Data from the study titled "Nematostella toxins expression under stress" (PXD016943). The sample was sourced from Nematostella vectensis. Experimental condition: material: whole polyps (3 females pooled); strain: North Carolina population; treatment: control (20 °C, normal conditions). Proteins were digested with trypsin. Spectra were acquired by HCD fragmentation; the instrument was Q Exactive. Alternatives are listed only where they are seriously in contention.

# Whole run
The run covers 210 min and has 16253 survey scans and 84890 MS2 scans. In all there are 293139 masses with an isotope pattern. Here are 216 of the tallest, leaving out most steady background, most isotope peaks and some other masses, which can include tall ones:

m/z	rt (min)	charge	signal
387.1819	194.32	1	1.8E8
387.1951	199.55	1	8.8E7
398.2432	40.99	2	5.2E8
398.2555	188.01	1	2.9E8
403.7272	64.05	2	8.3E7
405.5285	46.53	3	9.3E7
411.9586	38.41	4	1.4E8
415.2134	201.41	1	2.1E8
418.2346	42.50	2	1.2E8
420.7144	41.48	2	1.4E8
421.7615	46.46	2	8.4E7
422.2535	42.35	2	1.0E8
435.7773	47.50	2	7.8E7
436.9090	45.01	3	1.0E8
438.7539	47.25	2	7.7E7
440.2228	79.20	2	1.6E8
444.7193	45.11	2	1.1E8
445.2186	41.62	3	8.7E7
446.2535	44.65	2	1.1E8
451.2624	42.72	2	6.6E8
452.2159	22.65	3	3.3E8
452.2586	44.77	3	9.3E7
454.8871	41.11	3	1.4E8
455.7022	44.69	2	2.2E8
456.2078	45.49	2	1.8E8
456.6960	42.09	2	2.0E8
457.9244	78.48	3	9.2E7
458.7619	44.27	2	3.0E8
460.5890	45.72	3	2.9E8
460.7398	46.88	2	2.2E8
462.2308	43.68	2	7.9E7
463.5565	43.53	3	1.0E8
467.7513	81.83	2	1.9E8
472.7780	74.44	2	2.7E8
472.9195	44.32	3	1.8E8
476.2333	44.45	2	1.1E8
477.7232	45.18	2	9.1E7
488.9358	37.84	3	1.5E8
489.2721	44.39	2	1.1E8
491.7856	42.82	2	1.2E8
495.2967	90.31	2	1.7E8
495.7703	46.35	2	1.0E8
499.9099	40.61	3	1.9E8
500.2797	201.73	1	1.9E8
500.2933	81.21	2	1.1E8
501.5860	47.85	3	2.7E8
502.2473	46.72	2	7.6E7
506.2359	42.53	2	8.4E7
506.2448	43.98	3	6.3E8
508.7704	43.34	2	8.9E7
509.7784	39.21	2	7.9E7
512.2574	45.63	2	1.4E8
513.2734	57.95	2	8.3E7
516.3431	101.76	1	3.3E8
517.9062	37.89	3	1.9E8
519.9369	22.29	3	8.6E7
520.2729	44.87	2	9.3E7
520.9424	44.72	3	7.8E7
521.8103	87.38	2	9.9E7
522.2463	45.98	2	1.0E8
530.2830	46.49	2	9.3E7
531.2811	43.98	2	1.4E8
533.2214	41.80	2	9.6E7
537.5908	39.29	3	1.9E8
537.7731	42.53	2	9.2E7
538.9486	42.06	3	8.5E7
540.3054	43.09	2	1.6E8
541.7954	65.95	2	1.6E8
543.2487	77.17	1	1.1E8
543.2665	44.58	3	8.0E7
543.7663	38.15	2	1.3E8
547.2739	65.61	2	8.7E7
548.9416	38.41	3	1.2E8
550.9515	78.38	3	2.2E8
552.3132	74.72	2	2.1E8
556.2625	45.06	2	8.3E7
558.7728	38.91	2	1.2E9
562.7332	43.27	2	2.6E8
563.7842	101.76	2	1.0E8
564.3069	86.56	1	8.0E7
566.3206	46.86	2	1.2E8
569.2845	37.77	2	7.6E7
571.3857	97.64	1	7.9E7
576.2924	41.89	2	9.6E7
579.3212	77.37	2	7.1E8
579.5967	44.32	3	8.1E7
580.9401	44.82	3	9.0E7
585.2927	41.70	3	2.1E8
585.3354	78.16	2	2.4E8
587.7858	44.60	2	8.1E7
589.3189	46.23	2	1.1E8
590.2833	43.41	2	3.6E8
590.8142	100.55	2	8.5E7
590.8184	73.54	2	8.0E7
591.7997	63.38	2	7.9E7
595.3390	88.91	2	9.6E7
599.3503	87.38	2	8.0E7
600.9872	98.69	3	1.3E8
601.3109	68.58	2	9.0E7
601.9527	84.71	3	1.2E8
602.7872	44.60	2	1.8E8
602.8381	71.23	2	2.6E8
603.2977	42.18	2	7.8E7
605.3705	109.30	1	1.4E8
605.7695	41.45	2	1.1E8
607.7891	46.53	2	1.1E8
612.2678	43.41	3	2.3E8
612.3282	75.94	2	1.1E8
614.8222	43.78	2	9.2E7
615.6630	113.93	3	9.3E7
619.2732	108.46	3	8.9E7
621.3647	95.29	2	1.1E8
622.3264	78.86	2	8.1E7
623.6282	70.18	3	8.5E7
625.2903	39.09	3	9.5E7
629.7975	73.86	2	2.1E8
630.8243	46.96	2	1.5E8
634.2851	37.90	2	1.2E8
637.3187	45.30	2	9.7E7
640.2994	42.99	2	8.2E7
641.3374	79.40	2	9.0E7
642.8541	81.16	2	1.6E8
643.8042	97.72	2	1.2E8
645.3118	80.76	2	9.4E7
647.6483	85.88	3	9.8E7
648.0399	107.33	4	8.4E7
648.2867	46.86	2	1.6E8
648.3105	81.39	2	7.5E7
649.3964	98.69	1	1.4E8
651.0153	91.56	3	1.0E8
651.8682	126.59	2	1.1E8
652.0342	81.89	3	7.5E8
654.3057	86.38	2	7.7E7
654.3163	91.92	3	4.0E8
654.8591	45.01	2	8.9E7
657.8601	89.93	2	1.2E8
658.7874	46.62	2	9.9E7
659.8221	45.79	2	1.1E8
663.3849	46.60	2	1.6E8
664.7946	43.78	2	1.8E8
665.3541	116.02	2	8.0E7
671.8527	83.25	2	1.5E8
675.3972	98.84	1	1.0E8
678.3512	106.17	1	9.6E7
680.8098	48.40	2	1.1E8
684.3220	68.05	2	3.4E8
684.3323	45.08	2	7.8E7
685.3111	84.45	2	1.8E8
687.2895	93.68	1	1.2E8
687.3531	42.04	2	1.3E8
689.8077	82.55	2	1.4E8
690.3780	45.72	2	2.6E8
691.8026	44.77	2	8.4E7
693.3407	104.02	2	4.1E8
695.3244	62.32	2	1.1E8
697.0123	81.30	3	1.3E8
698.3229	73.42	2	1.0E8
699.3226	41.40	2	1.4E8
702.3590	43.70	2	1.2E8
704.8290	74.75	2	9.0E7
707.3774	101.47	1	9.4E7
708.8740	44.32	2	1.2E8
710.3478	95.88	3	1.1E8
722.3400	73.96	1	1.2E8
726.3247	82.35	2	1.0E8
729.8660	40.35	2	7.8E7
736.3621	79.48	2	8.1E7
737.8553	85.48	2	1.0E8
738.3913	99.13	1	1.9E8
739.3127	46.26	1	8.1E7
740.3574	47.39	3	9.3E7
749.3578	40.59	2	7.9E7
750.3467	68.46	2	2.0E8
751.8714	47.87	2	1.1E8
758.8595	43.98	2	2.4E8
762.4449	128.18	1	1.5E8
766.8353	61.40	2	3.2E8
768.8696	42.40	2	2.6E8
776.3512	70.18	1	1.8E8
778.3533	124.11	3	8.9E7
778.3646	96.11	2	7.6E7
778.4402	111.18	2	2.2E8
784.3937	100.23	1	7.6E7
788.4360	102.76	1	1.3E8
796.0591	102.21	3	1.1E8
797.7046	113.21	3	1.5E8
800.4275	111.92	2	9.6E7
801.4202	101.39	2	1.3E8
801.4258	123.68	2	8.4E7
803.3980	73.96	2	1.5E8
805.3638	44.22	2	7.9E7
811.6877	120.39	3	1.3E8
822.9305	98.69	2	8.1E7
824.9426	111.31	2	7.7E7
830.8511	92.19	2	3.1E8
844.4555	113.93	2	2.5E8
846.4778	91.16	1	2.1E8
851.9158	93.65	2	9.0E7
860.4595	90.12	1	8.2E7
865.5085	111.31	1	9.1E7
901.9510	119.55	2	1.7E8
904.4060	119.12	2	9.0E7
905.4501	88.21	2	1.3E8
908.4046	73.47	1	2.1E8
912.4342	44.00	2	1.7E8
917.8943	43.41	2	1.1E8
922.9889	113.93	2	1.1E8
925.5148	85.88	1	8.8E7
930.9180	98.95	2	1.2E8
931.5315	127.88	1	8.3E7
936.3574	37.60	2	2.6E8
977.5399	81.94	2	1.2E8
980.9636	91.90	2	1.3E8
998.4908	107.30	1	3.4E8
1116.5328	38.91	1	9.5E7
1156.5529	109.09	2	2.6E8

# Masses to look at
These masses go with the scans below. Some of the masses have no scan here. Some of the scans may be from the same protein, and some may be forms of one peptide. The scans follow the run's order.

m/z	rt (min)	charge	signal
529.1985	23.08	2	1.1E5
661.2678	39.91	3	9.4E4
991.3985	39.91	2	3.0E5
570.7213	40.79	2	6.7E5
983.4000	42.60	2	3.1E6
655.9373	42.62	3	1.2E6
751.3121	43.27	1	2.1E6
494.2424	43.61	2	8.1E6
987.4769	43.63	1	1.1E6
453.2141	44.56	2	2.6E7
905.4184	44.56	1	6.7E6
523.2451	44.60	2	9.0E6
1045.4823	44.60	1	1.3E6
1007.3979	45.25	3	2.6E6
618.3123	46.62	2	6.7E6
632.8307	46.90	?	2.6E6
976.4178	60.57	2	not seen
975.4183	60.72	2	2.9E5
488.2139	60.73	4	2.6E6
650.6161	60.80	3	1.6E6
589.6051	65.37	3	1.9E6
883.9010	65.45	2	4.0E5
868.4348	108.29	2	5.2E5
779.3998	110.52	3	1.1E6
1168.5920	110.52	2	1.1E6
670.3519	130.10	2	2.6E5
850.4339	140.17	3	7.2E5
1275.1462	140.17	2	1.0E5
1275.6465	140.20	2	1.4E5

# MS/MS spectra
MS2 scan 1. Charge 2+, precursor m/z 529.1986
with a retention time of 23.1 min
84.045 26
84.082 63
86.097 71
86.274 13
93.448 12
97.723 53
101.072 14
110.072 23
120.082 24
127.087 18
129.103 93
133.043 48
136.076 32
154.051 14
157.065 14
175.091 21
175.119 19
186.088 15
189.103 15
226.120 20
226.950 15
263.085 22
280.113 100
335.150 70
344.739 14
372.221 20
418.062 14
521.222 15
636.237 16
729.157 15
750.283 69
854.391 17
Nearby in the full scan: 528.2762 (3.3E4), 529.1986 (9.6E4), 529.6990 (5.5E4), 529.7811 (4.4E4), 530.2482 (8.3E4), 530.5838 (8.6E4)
Fragment ions: imm F at 120.08, a1 at 133.04, y1 at 175.12, a2 at 280.11, y2 at 335.15, y4 at 521.22, y5 at 636.24, y6 at 750.28
Proposed sequence: C(+57.02)FNDADC(+57.02)R
Reliability: 90%
From: WAP domain-containing protein (NEMVEDRAFT_v1g113727, A7SCV5)

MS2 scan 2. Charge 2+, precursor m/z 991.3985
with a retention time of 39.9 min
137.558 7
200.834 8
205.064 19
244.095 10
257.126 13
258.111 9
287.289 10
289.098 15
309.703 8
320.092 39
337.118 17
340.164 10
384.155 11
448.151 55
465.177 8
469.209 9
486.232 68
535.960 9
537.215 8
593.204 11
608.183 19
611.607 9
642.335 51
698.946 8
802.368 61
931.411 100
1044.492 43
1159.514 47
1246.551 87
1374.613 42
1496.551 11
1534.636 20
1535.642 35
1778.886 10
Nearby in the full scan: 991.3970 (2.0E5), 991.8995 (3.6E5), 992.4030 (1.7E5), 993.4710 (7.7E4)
Fragment ions: b2 at 205.06, internal-DQ at 244.10, y2-H2O at 257.13, y2-NH3 at 258.11, internal-QC(+57.02) at 289.10, b3 at 320.09, internal-PNQ at 340.16, b4-CH4SO at 384.16, b4 at 448.15, y4-NH3 at 469.21, y4 at 486.23, b5 at 608.18, y5 at 642.34, y6 at 802.37, y7 at 931.41, y8 at 1044.49, y9 at 1159.51, y10 at 1246.55, y11 at 1374.61, b12 at 1496.55, y12 at 1534.64, y12 isotope at 1535.64
Proposed sequence: M(+15.99)GDQC(+57.02)QSDIEC(+57.02)RPNQQ
Reliability: 99%
From: WAP domain-containing protein (NEMVEDRAFT_v1g113727, A7SCV5)

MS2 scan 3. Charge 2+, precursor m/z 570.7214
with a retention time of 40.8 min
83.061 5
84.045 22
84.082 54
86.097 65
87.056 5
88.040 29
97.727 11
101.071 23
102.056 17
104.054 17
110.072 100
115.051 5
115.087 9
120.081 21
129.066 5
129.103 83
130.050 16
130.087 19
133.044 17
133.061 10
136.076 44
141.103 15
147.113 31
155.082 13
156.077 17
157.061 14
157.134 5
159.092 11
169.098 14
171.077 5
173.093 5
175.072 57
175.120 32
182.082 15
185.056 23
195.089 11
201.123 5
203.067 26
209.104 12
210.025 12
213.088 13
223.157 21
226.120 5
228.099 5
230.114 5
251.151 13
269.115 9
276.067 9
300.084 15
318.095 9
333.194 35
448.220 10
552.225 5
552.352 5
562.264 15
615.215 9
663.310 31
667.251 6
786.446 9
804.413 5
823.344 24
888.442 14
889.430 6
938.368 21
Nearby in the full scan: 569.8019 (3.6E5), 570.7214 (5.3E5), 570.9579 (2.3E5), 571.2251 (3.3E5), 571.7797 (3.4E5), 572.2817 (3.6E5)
Fragment ions: imm K-NH3 at 84.08, imm N at 87.06, a1 at 88.04, y1-H2O at 129.10, y1-NH3 at 130.09, imm C(cam) at 133.04, y1 at 147.11, imm W at 159.09, a2 at 175.07, b2-H2O at 185.06, b2 at 203.07, b3-H2O at 300.08, b3 at 318.10, y2 at 333.19, y3 at 448.22, y4 at 562.26, y5 at 663.31, y6 at 823.34, y7 at 938.37
Proposed sequence: DSDC(+57.02)TNDWK
Reliability: 99%
From: WAP domain-containing protein (NEMVEDRAFT_v1g113727, A7SCV5)

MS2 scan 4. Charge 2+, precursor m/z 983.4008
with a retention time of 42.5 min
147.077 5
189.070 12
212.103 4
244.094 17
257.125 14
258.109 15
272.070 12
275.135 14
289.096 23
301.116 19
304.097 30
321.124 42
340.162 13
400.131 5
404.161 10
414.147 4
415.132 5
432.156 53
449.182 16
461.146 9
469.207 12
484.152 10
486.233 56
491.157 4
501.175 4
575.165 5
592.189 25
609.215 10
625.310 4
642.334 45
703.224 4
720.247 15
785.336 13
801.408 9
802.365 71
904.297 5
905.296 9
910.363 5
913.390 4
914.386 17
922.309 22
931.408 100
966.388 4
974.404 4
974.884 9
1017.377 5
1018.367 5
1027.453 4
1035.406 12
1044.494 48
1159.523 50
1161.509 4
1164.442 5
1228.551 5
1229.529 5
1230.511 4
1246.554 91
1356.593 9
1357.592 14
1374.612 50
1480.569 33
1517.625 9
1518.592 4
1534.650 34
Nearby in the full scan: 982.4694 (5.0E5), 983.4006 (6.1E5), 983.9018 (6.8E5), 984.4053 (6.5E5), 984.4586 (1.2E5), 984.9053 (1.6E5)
Relative to scan 2, the neutral mass is about 16.00 Da lighter. Recurring here: scan 2's y5, y6, y7, y8, y9, y10, y11 and y12. Moved by the same mass: scan 2's b2 to 189.07, b3 to 304.10, b4 to 432.16, b5 to 592.19, b12 to 1480.57.
Fragment ions: y1 at 147.08, b2 at 189.07, internal-PN at 212.10, internal-DQ at 244.09, y2-H2O at 257.13, y2-NH3 at 258.11, y2 at 275.14, internal-QC(+57.02) at 289.10, internal-GDQ at 301.12, b3 at 304.10, internal-PNQ at 340.16, a4 at 404.16, b4-H2O at 414.15, b4-NH3 at 415.13, b4 at 432.16, internal-GDQC(+57.02) at 461.15, y4-NH3 at 469.21, y4 at 486.23, internal-C(+57.02)QSD at 491.16, b5-NH3 at 575.17, b5 at 592.19, y5-NH3 at 625.31, y5 at 642.33, b6-NH3 at 703.22, b6 at 720.25, y6-NH3 at 785.34, y6 at 802.37, b8-H2O at 904.30, b15(2+) at 910.36, y7-H2O at 913.39, y7-NH3 at 914.39, b8 at 922.31, y7 at 931.41, prec-NH3(2+) at 974.88, b9-H2O at 1017.38, b9-NH3 at 1018.37, y8 at 1044.49, y9 at 1159.52, b10 at 1164.44, y10-H2O at 1228.55, y10-NH3 at 1229.53, y10 at 1246.55, y11-H2O at 1356.59, y11-NH3 at 1357.59, y11 at 1374.61, b12 at 1480.57, y12-NH3 at 1517.63, y12 at 1534.65
Proposed sequence: MGDQC(+57.02)QSDIEC(+57.02)RPNQQ
Reliability: 99%
From: WAP domain-containing protein (NEMVEDRAFT_v1g113727, A7SCV5)

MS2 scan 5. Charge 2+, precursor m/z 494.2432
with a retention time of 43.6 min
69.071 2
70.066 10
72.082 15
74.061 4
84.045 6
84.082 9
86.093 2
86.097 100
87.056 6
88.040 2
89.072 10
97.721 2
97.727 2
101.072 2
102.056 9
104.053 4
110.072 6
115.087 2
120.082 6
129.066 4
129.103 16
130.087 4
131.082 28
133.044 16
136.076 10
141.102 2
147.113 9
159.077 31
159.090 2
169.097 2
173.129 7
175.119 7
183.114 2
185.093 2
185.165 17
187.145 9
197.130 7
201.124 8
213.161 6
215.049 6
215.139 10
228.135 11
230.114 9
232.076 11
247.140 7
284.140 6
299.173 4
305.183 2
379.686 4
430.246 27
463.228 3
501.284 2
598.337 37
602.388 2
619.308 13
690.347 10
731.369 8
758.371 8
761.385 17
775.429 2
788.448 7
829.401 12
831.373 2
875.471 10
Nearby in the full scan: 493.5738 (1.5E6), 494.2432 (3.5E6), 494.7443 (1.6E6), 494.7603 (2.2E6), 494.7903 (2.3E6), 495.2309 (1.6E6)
Fragment ions: imm P at 70.07, imm K-NH3 at 84.08, y1-H2O at 129.10, y1-NH3 at 130.09, a2 at 131.08, imm C(cam) at 133.04, y1 at 147.11, b2 at 159.08, imm W at 159.09, b3 at 230.11, y6(2+) at 379.69, y3 at 430.25, y4 at 501.28, y5 at 598.34, y6 at 758.37, y7 at 829.40
Proposed sequence: SAAC(+57.02)PAPWK
Reliability: 99%
From: WAP domain-containing protein (NEMVEDRAFT_v1g113727, A7SCV5)

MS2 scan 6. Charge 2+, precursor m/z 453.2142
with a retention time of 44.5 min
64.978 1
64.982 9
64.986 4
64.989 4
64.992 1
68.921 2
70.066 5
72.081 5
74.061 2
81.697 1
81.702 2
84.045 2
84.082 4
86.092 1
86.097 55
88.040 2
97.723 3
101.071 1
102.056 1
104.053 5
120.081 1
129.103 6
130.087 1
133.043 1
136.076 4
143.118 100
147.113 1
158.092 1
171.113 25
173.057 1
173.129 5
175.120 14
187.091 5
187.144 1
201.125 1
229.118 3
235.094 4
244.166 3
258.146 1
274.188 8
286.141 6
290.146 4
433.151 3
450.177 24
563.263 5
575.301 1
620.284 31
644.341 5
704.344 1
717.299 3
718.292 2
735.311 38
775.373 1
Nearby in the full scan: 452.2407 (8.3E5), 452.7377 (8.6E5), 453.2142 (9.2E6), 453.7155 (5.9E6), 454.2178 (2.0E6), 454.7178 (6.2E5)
Fragment ions: imm L/I at 86.10, imm D at 88.04, imm C(cam) at 133.04, a2 at 143.12, y1-NH3 at 158.09, b2 at 171.11, internal-DG at 173.06, y1 at 175.12, internal-LD-CO at 201.13, internal-LD at 229.12, a3 at 258.15, b3 at 286.14, y2 at 290.15, y3-NH3 at 433.15, y3 at 450.18, y4 at 563.26, y5 at 620.28, y6-H2O at 717.30, y6 at 735.31
Proposed sequence: GLDGIC(+57.02)DR
Reliability: 99%
From: WAP domain-containing protein (NEMVEDRAFT_v1g113727, A7SCV5)

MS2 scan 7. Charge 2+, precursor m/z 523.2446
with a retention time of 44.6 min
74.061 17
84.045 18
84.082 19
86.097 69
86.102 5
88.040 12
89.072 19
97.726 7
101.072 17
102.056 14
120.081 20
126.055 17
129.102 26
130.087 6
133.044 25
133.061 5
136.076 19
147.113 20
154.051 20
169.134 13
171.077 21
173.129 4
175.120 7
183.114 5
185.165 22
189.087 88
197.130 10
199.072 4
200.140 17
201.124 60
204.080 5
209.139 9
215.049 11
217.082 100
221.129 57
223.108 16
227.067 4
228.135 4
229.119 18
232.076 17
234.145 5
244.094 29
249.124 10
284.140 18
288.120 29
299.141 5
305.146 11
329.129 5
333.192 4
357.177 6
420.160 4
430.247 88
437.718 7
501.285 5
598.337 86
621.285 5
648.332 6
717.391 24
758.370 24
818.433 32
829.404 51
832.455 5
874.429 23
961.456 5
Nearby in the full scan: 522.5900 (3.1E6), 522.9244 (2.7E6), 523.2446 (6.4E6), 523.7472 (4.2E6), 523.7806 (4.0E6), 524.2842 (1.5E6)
Fragment ions: imm E-H2O at 84.05, imm K-NH3 at 84.08, imm E at 102.06, y1-H2O at 129.10, y1-NH3 at 130.09, imm C(cam) at 133.04, y1 at 147.11, a2 at 189.09, b2-H2O at 199.07, b2 at 217.08, b3 at 288.12, internal-AC(+57.02)P at 329.13, y2 at 333.19, y3 at 430.25, y4 at 501.29, y5 at 598.34, y6 at 758.37, y7 at 829.40
Proposed sequence: SEAC(+57.02)PAPWK
Reliability: 99%
From: WAP domain-containing protein (NEMVEDRAFT_v1g113727, A7SCV5)

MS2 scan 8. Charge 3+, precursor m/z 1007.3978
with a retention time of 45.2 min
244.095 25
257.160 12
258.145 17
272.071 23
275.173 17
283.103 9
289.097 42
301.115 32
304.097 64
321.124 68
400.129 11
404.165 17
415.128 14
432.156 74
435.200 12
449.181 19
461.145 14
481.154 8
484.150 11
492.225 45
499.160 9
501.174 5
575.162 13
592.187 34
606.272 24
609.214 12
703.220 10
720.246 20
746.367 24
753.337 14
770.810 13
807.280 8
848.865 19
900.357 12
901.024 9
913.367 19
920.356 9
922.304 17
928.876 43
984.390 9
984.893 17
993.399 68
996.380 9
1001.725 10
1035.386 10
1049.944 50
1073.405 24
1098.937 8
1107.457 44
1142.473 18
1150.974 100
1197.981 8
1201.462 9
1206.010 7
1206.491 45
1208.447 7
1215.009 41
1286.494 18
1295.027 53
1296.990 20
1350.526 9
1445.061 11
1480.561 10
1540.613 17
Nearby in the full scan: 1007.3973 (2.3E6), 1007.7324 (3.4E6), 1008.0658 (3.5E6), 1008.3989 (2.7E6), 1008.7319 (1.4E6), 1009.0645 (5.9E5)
Against scan 4, this peptide measures about 1054.38 Da heavier. Recurring here: that scan's b3, b4, b5, b6, b8 and b12. Shifted by that mass: scan 4's y1 to 1201.46 (y9 here), y4 to 1540.61 (y12 here).
Fragment ions: internal-DQ at 244.10, y2-H2O at 257.16, y2-NH3 at 258.15, y2 at 275.17, internal-QC(+57.02) at 289.10, internal-GDQ at 301.12, b3 at 304.10, a4 at 404.17, b4-NH3 at 415.13, b4 at 432.16, y3 at 435.20, internal-GDQC(+57.02) at 461.15, y4 at 492.23, b5-NH3 at 575.16, b5 at 592.19, y5 at 606.27, b6-NH3 at 703.22, b6 at 720.25, y6 at 753.34, y12(2+) at 770.81, b7 at 807.28, y13(2+) at 848.87, y7 at 913.37, y14-NH3(2+) at 920.36, b8 at 922.30, y14(2+) at 928.88, y15-H2O(2+) at 984.39, y15-NH3(2+) at 984.89, y15(2+) at 993.40, prec-NH3(3+) at 1001.73, b9 at 1035.39, y16(2+) at 1049.94, y8 at 1073.41, y17-NH3(2+) at 1098.94, y17(2+) at 1107.46, y18-NH3(2+) at 1142.47, y18(2+) at 1150.97, y9 at 1201.46, y19-H2O(2+) at 1206.01, y19-NH3(2+) at 1206.49, y19(2+) at 1215.01, y20-NH3(2+) at 1286.49, y20(2+) at 1295.03, y21-NH3(2+) at 1350.53, y23(2+) at 1445.06, b12 at 1480.56, y12 at 1540.61
Proposed sequence: MGDQC(+57.02)QSDIEC(+57.02)RPNQQC(+57.02)C(+57.02)FNGC(+57.02)QK
Reliability: 99%
From: WAP domain-containing protein (NEMVEDRAFT_v1g113727, A7SCV5)

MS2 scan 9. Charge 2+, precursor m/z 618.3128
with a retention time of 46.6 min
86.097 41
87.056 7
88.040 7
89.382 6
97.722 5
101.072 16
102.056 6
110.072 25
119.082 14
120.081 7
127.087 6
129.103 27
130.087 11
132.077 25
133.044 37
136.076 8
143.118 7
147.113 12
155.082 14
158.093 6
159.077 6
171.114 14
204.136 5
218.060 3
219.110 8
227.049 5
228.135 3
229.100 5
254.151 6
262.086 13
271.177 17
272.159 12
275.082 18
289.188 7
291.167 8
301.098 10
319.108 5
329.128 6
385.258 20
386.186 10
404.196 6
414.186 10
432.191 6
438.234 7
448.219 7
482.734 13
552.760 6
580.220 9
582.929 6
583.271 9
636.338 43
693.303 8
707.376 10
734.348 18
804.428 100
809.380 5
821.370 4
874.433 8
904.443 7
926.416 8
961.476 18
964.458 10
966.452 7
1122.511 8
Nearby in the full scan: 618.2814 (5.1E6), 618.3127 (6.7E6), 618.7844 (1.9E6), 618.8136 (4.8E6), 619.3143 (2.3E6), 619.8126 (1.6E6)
Fragment ions: imm L/I at 86.10, imm F at 120.08, y1-H2O at 129.10, y1-NH3 at 130.09, imm C(cam) at 133.04, a2 at 143.12, y1 at 147.11, internal-GT at 159.08, b2 at 171.11, y2 at 204.14, b3-H2O at 254.15, internal-TC(+57.02) at 262.09, b3 at 272.16, y3 at 291.17, internal-GTC(+57.02)-H2O at 301.10, internal-GTC(+57.02) at 319.11, internal-C(+57.02)PA at 329.13, a4 at 404.20, b4-H2O at 414.19, b4 at 432.19, y4 at 438.23, y9(2+) at 482.73, y11-H2O(2+) at 552.76, y6 at 636.34, y7 at 707.38, y8 at 804.43, y9 at 964.46
Proposed sequence: LGTC(+57.02)PAPTFSGK
Reliability: 99%
From: WAP domain-containing protein (NEMVEDRAFT_v1g113727, A7SCV5)

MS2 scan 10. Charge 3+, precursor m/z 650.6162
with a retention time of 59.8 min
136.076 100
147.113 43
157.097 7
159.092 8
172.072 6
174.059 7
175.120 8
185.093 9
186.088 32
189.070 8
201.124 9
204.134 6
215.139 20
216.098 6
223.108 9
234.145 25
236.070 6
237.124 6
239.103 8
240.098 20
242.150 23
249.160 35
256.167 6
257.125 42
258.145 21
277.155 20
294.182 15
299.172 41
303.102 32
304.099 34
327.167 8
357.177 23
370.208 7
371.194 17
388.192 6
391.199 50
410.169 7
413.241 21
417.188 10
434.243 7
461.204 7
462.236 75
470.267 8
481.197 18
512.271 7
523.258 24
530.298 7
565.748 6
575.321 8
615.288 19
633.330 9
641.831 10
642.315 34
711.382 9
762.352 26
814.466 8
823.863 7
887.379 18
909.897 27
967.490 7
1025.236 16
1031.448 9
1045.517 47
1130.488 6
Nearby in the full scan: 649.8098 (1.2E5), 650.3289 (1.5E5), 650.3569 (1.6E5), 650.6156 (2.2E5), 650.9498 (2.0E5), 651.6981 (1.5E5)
Fragment ions: y1 at 147.11, b2 at 189.07, y2-NH3 at 277.16, y2 at 294.18, b3 at 304.10, y3-NH3 at 391.20, b4 at 417.19, y9(2+) at 565.75, y13(2+) at 823.86, y7 at 887.38, y15(2+) at 909.90, y9 at 1130.49
Proposed sequence: MGDLC(+57.02)KDDKDC(+57.02)FGNFK
Reliability: 99%
From: WAP domain-containing protein (NEMVEDRAFT_v1g113727, A7SCV5)

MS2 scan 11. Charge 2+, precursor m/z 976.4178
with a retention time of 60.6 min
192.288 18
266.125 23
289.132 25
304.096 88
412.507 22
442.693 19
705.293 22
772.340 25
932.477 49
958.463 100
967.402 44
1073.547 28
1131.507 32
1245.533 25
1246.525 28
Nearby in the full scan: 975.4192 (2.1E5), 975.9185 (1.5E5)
Fragment ions: b3 at 304.10, b6 at 705.29, y6 at 772.34, y10 at 1245.53, y10 isotope at 1246.53
Proposed sequence: MGDLC(+57.02)KDDKDC(+57.02)FGNFK selected as M+2
Reliability: 55%
From: WAP domain-containing protein (NEMVEDRAFT_v1g113727, A7SCV5), if the peptide is right

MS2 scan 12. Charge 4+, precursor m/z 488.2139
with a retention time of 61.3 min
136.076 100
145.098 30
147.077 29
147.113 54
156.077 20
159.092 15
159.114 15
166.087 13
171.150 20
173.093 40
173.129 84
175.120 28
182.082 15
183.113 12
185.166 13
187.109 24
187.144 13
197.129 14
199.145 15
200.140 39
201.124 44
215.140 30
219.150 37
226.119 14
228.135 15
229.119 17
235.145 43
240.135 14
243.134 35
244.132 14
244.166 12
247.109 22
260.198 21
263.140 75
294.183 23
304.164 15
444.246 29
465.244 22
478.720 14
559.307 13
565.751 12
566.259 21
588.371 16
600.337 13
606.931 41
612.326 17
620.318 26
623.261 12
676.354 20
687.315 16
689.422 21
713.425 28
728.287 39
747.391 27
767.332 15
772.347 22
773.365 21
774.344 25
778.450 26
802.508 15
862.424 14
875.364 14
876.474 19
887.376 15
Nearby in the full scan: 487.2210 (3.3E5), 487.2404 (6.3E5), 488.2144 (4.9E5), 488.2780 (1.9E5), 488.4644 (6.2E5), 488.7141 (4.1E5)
Same neutral mass as scan 10, at another charge. Shared peaks include scan 10's y1, y2, y7 and y9(2+).
Fragment ions: y1 at 147.11, y2 at 294.18, y4 at 465.24, y9(2+) at 565.75, y15(3+) at 606.93, y5 at 612.33, y10(2+) at 623.26, y11(2+) at 687.32, y12(2+) at 767.33, y6 at 772.35, y7 at 887.38
Proposed sequence: MGDLC(+57.02)KDDKDC(+57.02)FGNFK
Reliability: 99%
From: WAP domain-containing protein (NEMVEDRAFT_v1g113727, A7SCV5)

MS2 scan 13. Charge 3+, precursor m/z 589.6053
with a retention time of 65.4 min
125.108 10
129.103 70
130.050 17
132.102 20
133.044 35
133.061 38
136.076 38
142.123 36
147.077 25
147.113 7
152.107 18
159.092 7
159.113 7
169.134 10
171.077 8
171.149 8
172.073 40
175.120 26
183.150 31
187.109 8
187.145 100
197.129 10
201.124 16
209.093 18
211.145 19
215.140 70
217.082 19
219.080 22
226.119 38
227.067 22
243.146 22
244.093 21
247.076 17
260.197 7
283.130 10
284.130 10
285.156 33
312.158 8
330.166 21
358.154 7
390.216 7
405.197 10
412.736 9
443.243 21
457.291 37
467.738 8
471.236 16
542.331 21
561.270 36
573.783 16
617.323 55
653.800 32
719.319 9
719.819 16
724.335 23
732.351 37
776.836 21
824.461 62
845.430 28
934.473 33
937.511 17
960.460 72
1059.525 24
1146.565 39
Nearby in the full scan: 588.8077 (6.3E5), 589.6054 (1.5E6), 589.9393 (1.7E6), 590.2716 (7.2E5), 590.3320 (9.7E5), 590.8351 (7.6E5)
Fragment ions: imm C(cam) at 133.04, y1 at 175.12, a2 at 187.15, b2-H2O at 197.13, b2 at 215.14, b3-H2O at 312.16, b3 at 330.17, y4 at 457.29, y10(2+) at 573.78, y5 at 617.32, y11(2+) at 653.80, y12(2+) at 719.32, y6 at 732.35, y13(2+) at 776.84, y7 at 845.43, y8 at 960.46, y9 at 1059.53, y10 at 1146.57
Proposed sequence: LTDMC(+57.02)SVDLDC(+57.02)PGKR
Reliability: 99%
From: WAP domain-containing protein (NEMVEDRAFT_v1g113727, A7SCV5)

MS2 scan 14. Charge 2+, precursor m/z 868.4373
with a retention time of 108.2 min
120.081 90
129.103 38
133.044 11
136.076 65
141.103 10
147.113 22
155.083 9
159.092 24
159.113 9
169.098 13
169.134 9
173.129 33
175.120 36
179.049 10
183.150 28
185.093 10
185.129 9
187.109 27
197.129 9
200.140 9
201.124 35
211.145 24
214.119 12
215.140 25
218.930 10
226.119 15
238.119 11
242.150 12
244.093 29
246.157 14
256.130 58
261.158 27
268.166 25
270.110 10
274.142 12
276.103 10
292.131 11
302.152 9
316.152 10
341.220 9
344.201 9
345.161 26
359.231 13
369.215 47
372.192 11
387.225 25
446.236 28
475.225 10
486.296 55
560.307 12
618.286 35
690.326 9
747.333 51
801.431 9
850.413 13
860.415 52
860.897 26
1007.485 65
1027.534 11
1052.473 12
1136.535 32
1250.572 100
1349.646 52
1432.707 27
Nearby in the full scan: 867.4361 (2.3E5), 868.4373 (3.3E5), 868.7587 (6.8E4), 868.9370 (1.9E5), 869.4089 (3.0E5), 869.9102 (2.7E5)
Fragment ions: imm F at 120.08, a2 at 159.11, b2-H2O at 169.10, internal-SI-CO at 173.13, y1 at 175.12, b2 at 187.11, internal-SI at 201.12, internal-VN at 214.12, internal-NE at 244.09, y2 at 246.16, b3-H2O at 256.13, b3 at 274.14, a4 at 359.23, b4-H2O at 369.22, b4 at 387.23, y4 at 446.24, b5 at 486.30, y6 at 618.29, y7 at 747.33, y8 at 860.42, y9 at 1007.49, y10 at 1136.54, y11 at 1250.57, y12 at 1349.65
Proposed sequence: VSSIVNEFIEGDAEAR
Reliability: 99%
From: Uncharacterized protein (NEMVEDRAFT_v1g248433, A7T113)

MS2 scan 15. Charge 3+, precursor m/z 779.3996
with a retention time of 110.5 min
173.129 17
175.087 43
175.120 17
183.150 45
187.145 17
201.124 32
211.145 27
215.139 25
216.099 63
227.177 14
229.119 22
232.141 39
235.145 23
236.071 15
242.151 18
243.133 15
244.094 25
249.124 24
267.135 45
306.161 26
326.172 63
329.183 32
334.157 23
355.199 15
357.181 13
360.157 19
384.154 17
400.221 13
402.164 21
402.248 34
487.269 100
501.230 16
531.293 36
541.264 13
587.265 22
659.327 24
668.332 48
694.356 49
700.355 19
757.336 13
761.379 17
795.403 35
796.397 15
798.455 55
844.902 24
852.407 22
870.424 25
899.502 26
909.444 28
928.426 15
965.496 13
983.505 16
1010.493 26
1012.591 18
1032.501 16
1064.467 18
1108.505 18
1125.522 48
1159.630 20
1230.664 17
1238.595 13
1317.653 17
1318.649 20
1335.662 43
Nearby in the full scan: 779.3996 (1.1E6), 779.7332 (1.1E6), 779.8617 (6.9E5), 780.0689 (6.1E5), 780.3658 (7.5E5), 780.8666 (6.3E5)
Fragment ions: y1 at 175.12, a2 at 187.15, b2 at 215.14, y2 at 232.14, internal-PLD at 326.17, internal-EAVG at 357.18, y4 at 402.25, y5 at 531.29, internal-PLDTN at 541.26, b5 at 587.27, y12-H2O(2+) at 659.33, y12(2+) at 668.33, y6 at 694.36, b6 at 700.36, y7 at 795.40, b8-H2O at 870.42, y8 at 909.44, b9-H2O at 983.51, y9 at 1010.49, y10-NH3 at 1108.51, y10 at 1125.52, y11 at 1238.60, y12-H2O at 1317.65, y12-H2O isotope at 1318.65, y12 at 1335.66
Proposed sequence: LTDQELSTLPLDTNTYEAVGR
Reliability: 99%
From: Prefoldin subunit 1 (NEMVEDRAFT_v1g88977, A7RPP3)
Probably co-isolated: TNLAM(+15.99)LTPTIPGWK (2+, m/z 779.93): b2 at 216.10, b3 at 329.18, b4 at 400.22, y4 at 487.27, y7 at 798.46, y8 at 899.50, y9 at 1012.59, y10 at 1159.63, y11 at 1230.66

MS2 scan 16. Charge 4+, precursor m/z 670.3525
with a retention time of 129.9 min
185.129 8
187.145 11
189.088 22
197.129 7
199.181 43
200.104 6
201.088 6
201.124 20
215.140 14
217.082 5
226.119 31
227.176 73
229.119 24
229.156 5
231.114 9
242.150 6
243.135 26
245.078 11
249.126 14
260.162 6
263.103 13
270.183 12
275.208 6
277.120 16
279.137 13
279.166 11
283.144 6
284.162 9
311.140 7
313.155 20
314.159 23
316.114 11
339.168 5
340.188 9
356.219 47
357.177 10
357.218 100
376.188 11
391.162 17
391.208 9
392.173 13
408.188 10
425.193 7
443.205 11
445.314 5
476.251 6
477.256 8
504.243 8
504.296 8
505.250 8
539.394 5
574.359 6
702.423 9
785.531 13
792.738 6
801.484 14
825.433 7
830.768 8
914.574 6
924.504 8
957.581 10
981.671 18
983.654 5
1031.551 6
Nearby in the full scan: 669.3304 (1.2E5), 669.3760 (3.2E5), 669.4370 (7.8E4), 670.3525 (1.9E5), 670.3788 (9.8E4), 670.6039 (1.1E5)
Fragment ions: b2 at 189.09, y2 at 275.21, y5-NH3(2+) at 279.17, b3-H2O at 284.16, y4 at 445.31, y5 at 574.36, y6 at 702.42, y21(3+) at 792.74, y7 at 801.48, y8 at 914.57
Proposed sequence: STLDEAVDSLC(+57.02)KDESLLVQEVAKK selected as M+1
Reliability: 90%
From: Uncharacterized protein (NEMVEDRAFT_v1g248433, A7T113)

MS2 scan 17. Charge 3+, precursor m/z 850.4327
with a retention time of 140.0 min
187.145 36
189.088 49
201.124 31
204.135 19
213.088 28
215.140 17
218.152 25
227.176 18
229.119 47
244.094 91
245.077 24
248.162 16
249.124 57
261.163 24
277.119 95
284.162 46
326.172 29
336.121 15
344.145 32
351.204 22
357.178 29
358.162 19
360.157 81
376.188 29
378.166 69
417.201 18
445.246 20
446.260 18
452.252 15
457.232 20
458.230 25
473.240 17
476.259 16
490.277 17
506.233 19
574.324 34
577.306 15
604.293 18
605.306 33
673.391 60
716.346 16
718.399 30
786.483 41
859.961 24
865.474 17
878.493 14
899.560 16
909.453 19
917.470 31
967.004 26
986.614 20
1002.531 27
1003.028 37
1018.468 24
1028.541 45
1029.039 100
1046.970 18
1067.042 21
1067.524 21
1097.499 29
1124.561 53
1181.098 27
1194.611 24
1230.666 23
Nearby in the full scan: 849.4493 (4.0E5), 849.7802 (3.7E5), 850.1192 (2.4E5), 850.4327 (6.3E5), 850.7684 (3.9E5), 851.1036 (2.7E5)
Fragment ions: b2 at 189.09, y2-NH3 at 201.12, y2 at 218.15, b3-H2O at 284.16, internal-VQE at 357.18, internal-LDE at 358.16, b4 at 417.20, y4 at 446.26, y5 at 574.32, y6 at 673.39, b7 at 716.35, y7 at 786.48, y15(2+) at 859.96, y8 at 899.56, y16(2+) at 917.47, y17(2+) at 967.00, y18(2+) at 1002.53, y18(2+) isotope at 1003.03, y19(2+) at 1067.04, y20(2+) at 1124.56, y21(2+) at 1181.10, y11 at 1230.67
Proposed sequence: STLDEAVDSLC(+57.02)KDESLLVQEVAK
Reliability: 99%
From: Uncharacterized protein (NEMVEDRAFT_v1g248433, A7T113)

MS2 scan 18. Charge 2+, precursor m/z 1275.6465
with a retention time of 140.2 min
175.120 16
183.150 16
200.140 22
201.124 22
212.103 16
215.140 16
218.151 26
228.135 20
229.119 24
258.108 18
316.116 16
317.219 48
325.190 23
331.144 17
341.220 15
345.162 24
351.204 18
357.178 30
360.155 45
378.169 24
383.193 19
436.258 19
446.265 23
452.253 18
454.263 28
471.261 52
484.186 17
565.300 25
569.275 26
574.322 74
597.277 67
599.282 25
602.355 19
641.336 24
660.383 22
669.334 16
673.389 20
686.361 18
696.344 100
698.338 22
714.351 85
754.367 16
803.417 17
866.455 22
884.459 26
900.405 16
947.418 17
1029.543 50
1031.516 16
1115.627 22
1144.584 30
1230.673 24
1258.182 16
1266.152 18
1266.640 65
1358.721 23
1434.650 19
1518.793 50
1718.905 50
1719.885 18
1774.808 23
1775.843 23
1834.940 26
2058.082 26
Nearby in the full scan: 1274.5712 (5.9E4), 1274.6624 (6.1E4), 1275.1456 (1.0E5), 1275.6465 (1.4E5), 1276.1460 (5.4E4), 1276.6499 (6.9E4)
Fragment ions: y2-H2O at 200.14, y2-NH3 at 201.12, y2 at 218.15, internal-DEA at 316.12, y3 at 317.22, internal-LVQ at 341.22, internal-VQE at 357.18, y4 at 446.27, y5 at 574.32, y6 at 673.39, b7-H2O at 698.34, b9-H2O at 900.41, y10 at 1115.63, y11 at 1230.67, prec-H2O(2+) at 1266.15, prec-NH3(2+) at 1266.64, b13 at 1434.65, y13 at 1518.79, y15 at 1718.91
Proposed sequence: STLDEAVDSLC(+57.02)KDESLLVQEVAK selected as M+1
Reliability: 90%
From: Uncharacterized protein (NEMVEDRAFT_v1g248433, A7T113)

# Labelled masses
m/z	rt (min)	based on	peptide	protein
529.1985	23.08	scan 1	C(+57.02)FNDADC(+57.02)R	WAP domain-containing protein (A7SCV5)
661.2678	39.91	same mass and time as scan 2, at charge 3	M(+15.99)GDQC(+57.02)QSDIEC(+57.02)RPNQQ	WAP domain-containing protein (A7SCV5)
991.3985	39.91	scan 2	M(+15.99)GDQC(+57.02)QSDIEC(+57.02)RPNQQ	WAP domain-containing protein (A7SCV5)
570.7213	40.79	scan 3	DSDC(+57.02)TNDWK	WAP domain-containing protein (A7SCV5)
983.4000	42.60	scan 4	MGDQC(+57.02)QSDIEC(+57.02)RPNQQ	WAP domain-containing protein (A7SCV5)
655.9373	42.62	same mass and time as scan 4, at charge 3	MGDQC(+57.02)QSDIEC(+57.02)RPNQQ	WAP domain-containing protein (A7SCV5)
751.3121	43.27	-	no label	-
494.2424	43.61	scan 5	SAAC(+57.02)PAPWK	WAP domain-containing protein (A7SCV5)
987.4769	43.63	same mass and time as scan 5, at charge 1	SAAC(+57.02)PAPWK	WAP domain-containing protein (A7SCV5)
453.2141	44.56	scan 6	GLDGIC(+57.02)DR	WAP domain-containing protein (A7SCV5)
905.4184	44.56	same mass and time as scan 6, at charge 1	GLDGIC(+57.02)DR	WAP domain-containing protein (A7SCV5)
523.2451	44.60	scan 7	SEAC(+57.02)PAPWK	WAP domain-containing protein (A7SCV5)
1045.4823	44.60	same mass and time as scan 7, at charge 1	SEAC(+57.02)PAPWK	WAP domain-containing protein (A7SCV5)
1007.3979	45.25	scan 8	MGDQC(+57.02)QSDIEC(+57.02)RPNQQC(+57.02)C(+57.02)FNGC(+57.02)QK	WAP domain-containing protein (A7SCV5)
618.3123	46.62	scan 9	LGTC(+57.02)PAPTFSGK	WAP domain-containing protein (A7SCV5)
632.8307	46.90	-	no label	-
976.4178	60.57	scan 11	MGDLC(+57.02)KDDKDC(+57.02)FGNFK selected as M+2 (uncertain)	WAP domain-containing protein (A7SCV5), if the peptide is right
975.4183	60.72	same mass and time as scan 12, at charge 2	MGDLC(+57.02)KDDKDC(+57.02)FGNFK	WAP domain-containing protein (A7SCV5)
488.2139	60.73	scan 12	MGDLC(+57.02)KDDKDC(+57.02)FGNFK	WAP domain-containing protein (A7SCV5)
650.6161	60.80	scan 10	MGDLC(+57.02)KDDKDC(+57.02)FGNFK	WAP domain-containing protein (A7SCV5)
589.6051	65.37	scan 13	LTDMC(+57.02)SVDLDC(+57.02)PGKR	WAP domain-containing protein (A7SCV5)
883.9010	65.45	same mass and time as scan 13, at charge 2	LTDMC(+57.02)SVDLDC(+57.02)PGKR	WAP domain-containing protein (A7SCV5)
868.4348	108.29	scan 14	VSSIVNEFIEGDAEAR	Uncharacterized protein (A7T113)
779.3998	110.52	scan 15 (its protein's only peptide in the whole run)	LTDQELSTLPLDTNTYEAVGR	Prefoldin subunit 1 (A7RPP3) (rests on one peptide)
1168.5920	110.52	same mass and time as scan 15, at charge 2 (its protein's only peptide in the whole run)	LTDQELSTLPLDTNTYEAVGR	Prefoldin subunit 1 (A7RPP3) (rests on one peptide)
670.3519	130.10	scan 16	STLDEAVDSLC(+57.02)KDESLLVQEVAKK selected as M+1	Uncharacterized protein (A7T113)
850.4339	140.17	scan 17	STLDEAVDSLC(+57.02)KDESLLVQEVAK	Uncharacterized protein (A7T113)
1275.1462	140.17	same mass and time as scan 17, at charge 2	STLDEAVDSLC(+57.02)KDESLLVQEVAK	Uncharacterized protein (A7T113)
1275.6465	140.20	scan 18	STLDEAVDSLC(+57.02)KDESLLVQEVAK selected as M+1	Uncharacterized protein (A7T113)

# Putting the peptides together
- Scans 1, 2, 3, 4, 5, 6, 7, 8, 9, 10, 12 and 13: 10 peptides of WAP domain-containing protein (NEMVEDRAFT_v1g113727, A7SCV5). These scans cover residues 25-32, 63-74, 77-91, 135-143, 175-206, 221-229, 276-284 and 297-312 of its 326 residues. Scan 11 may belong here too.
- Scans 14, 16, 17 and 18: 3 peptides of Uncharacterized protein (NEMVEDRAFT_v1g248433, A7T113). These scans cover residues 61-76 and 140-163 of its 263 residues.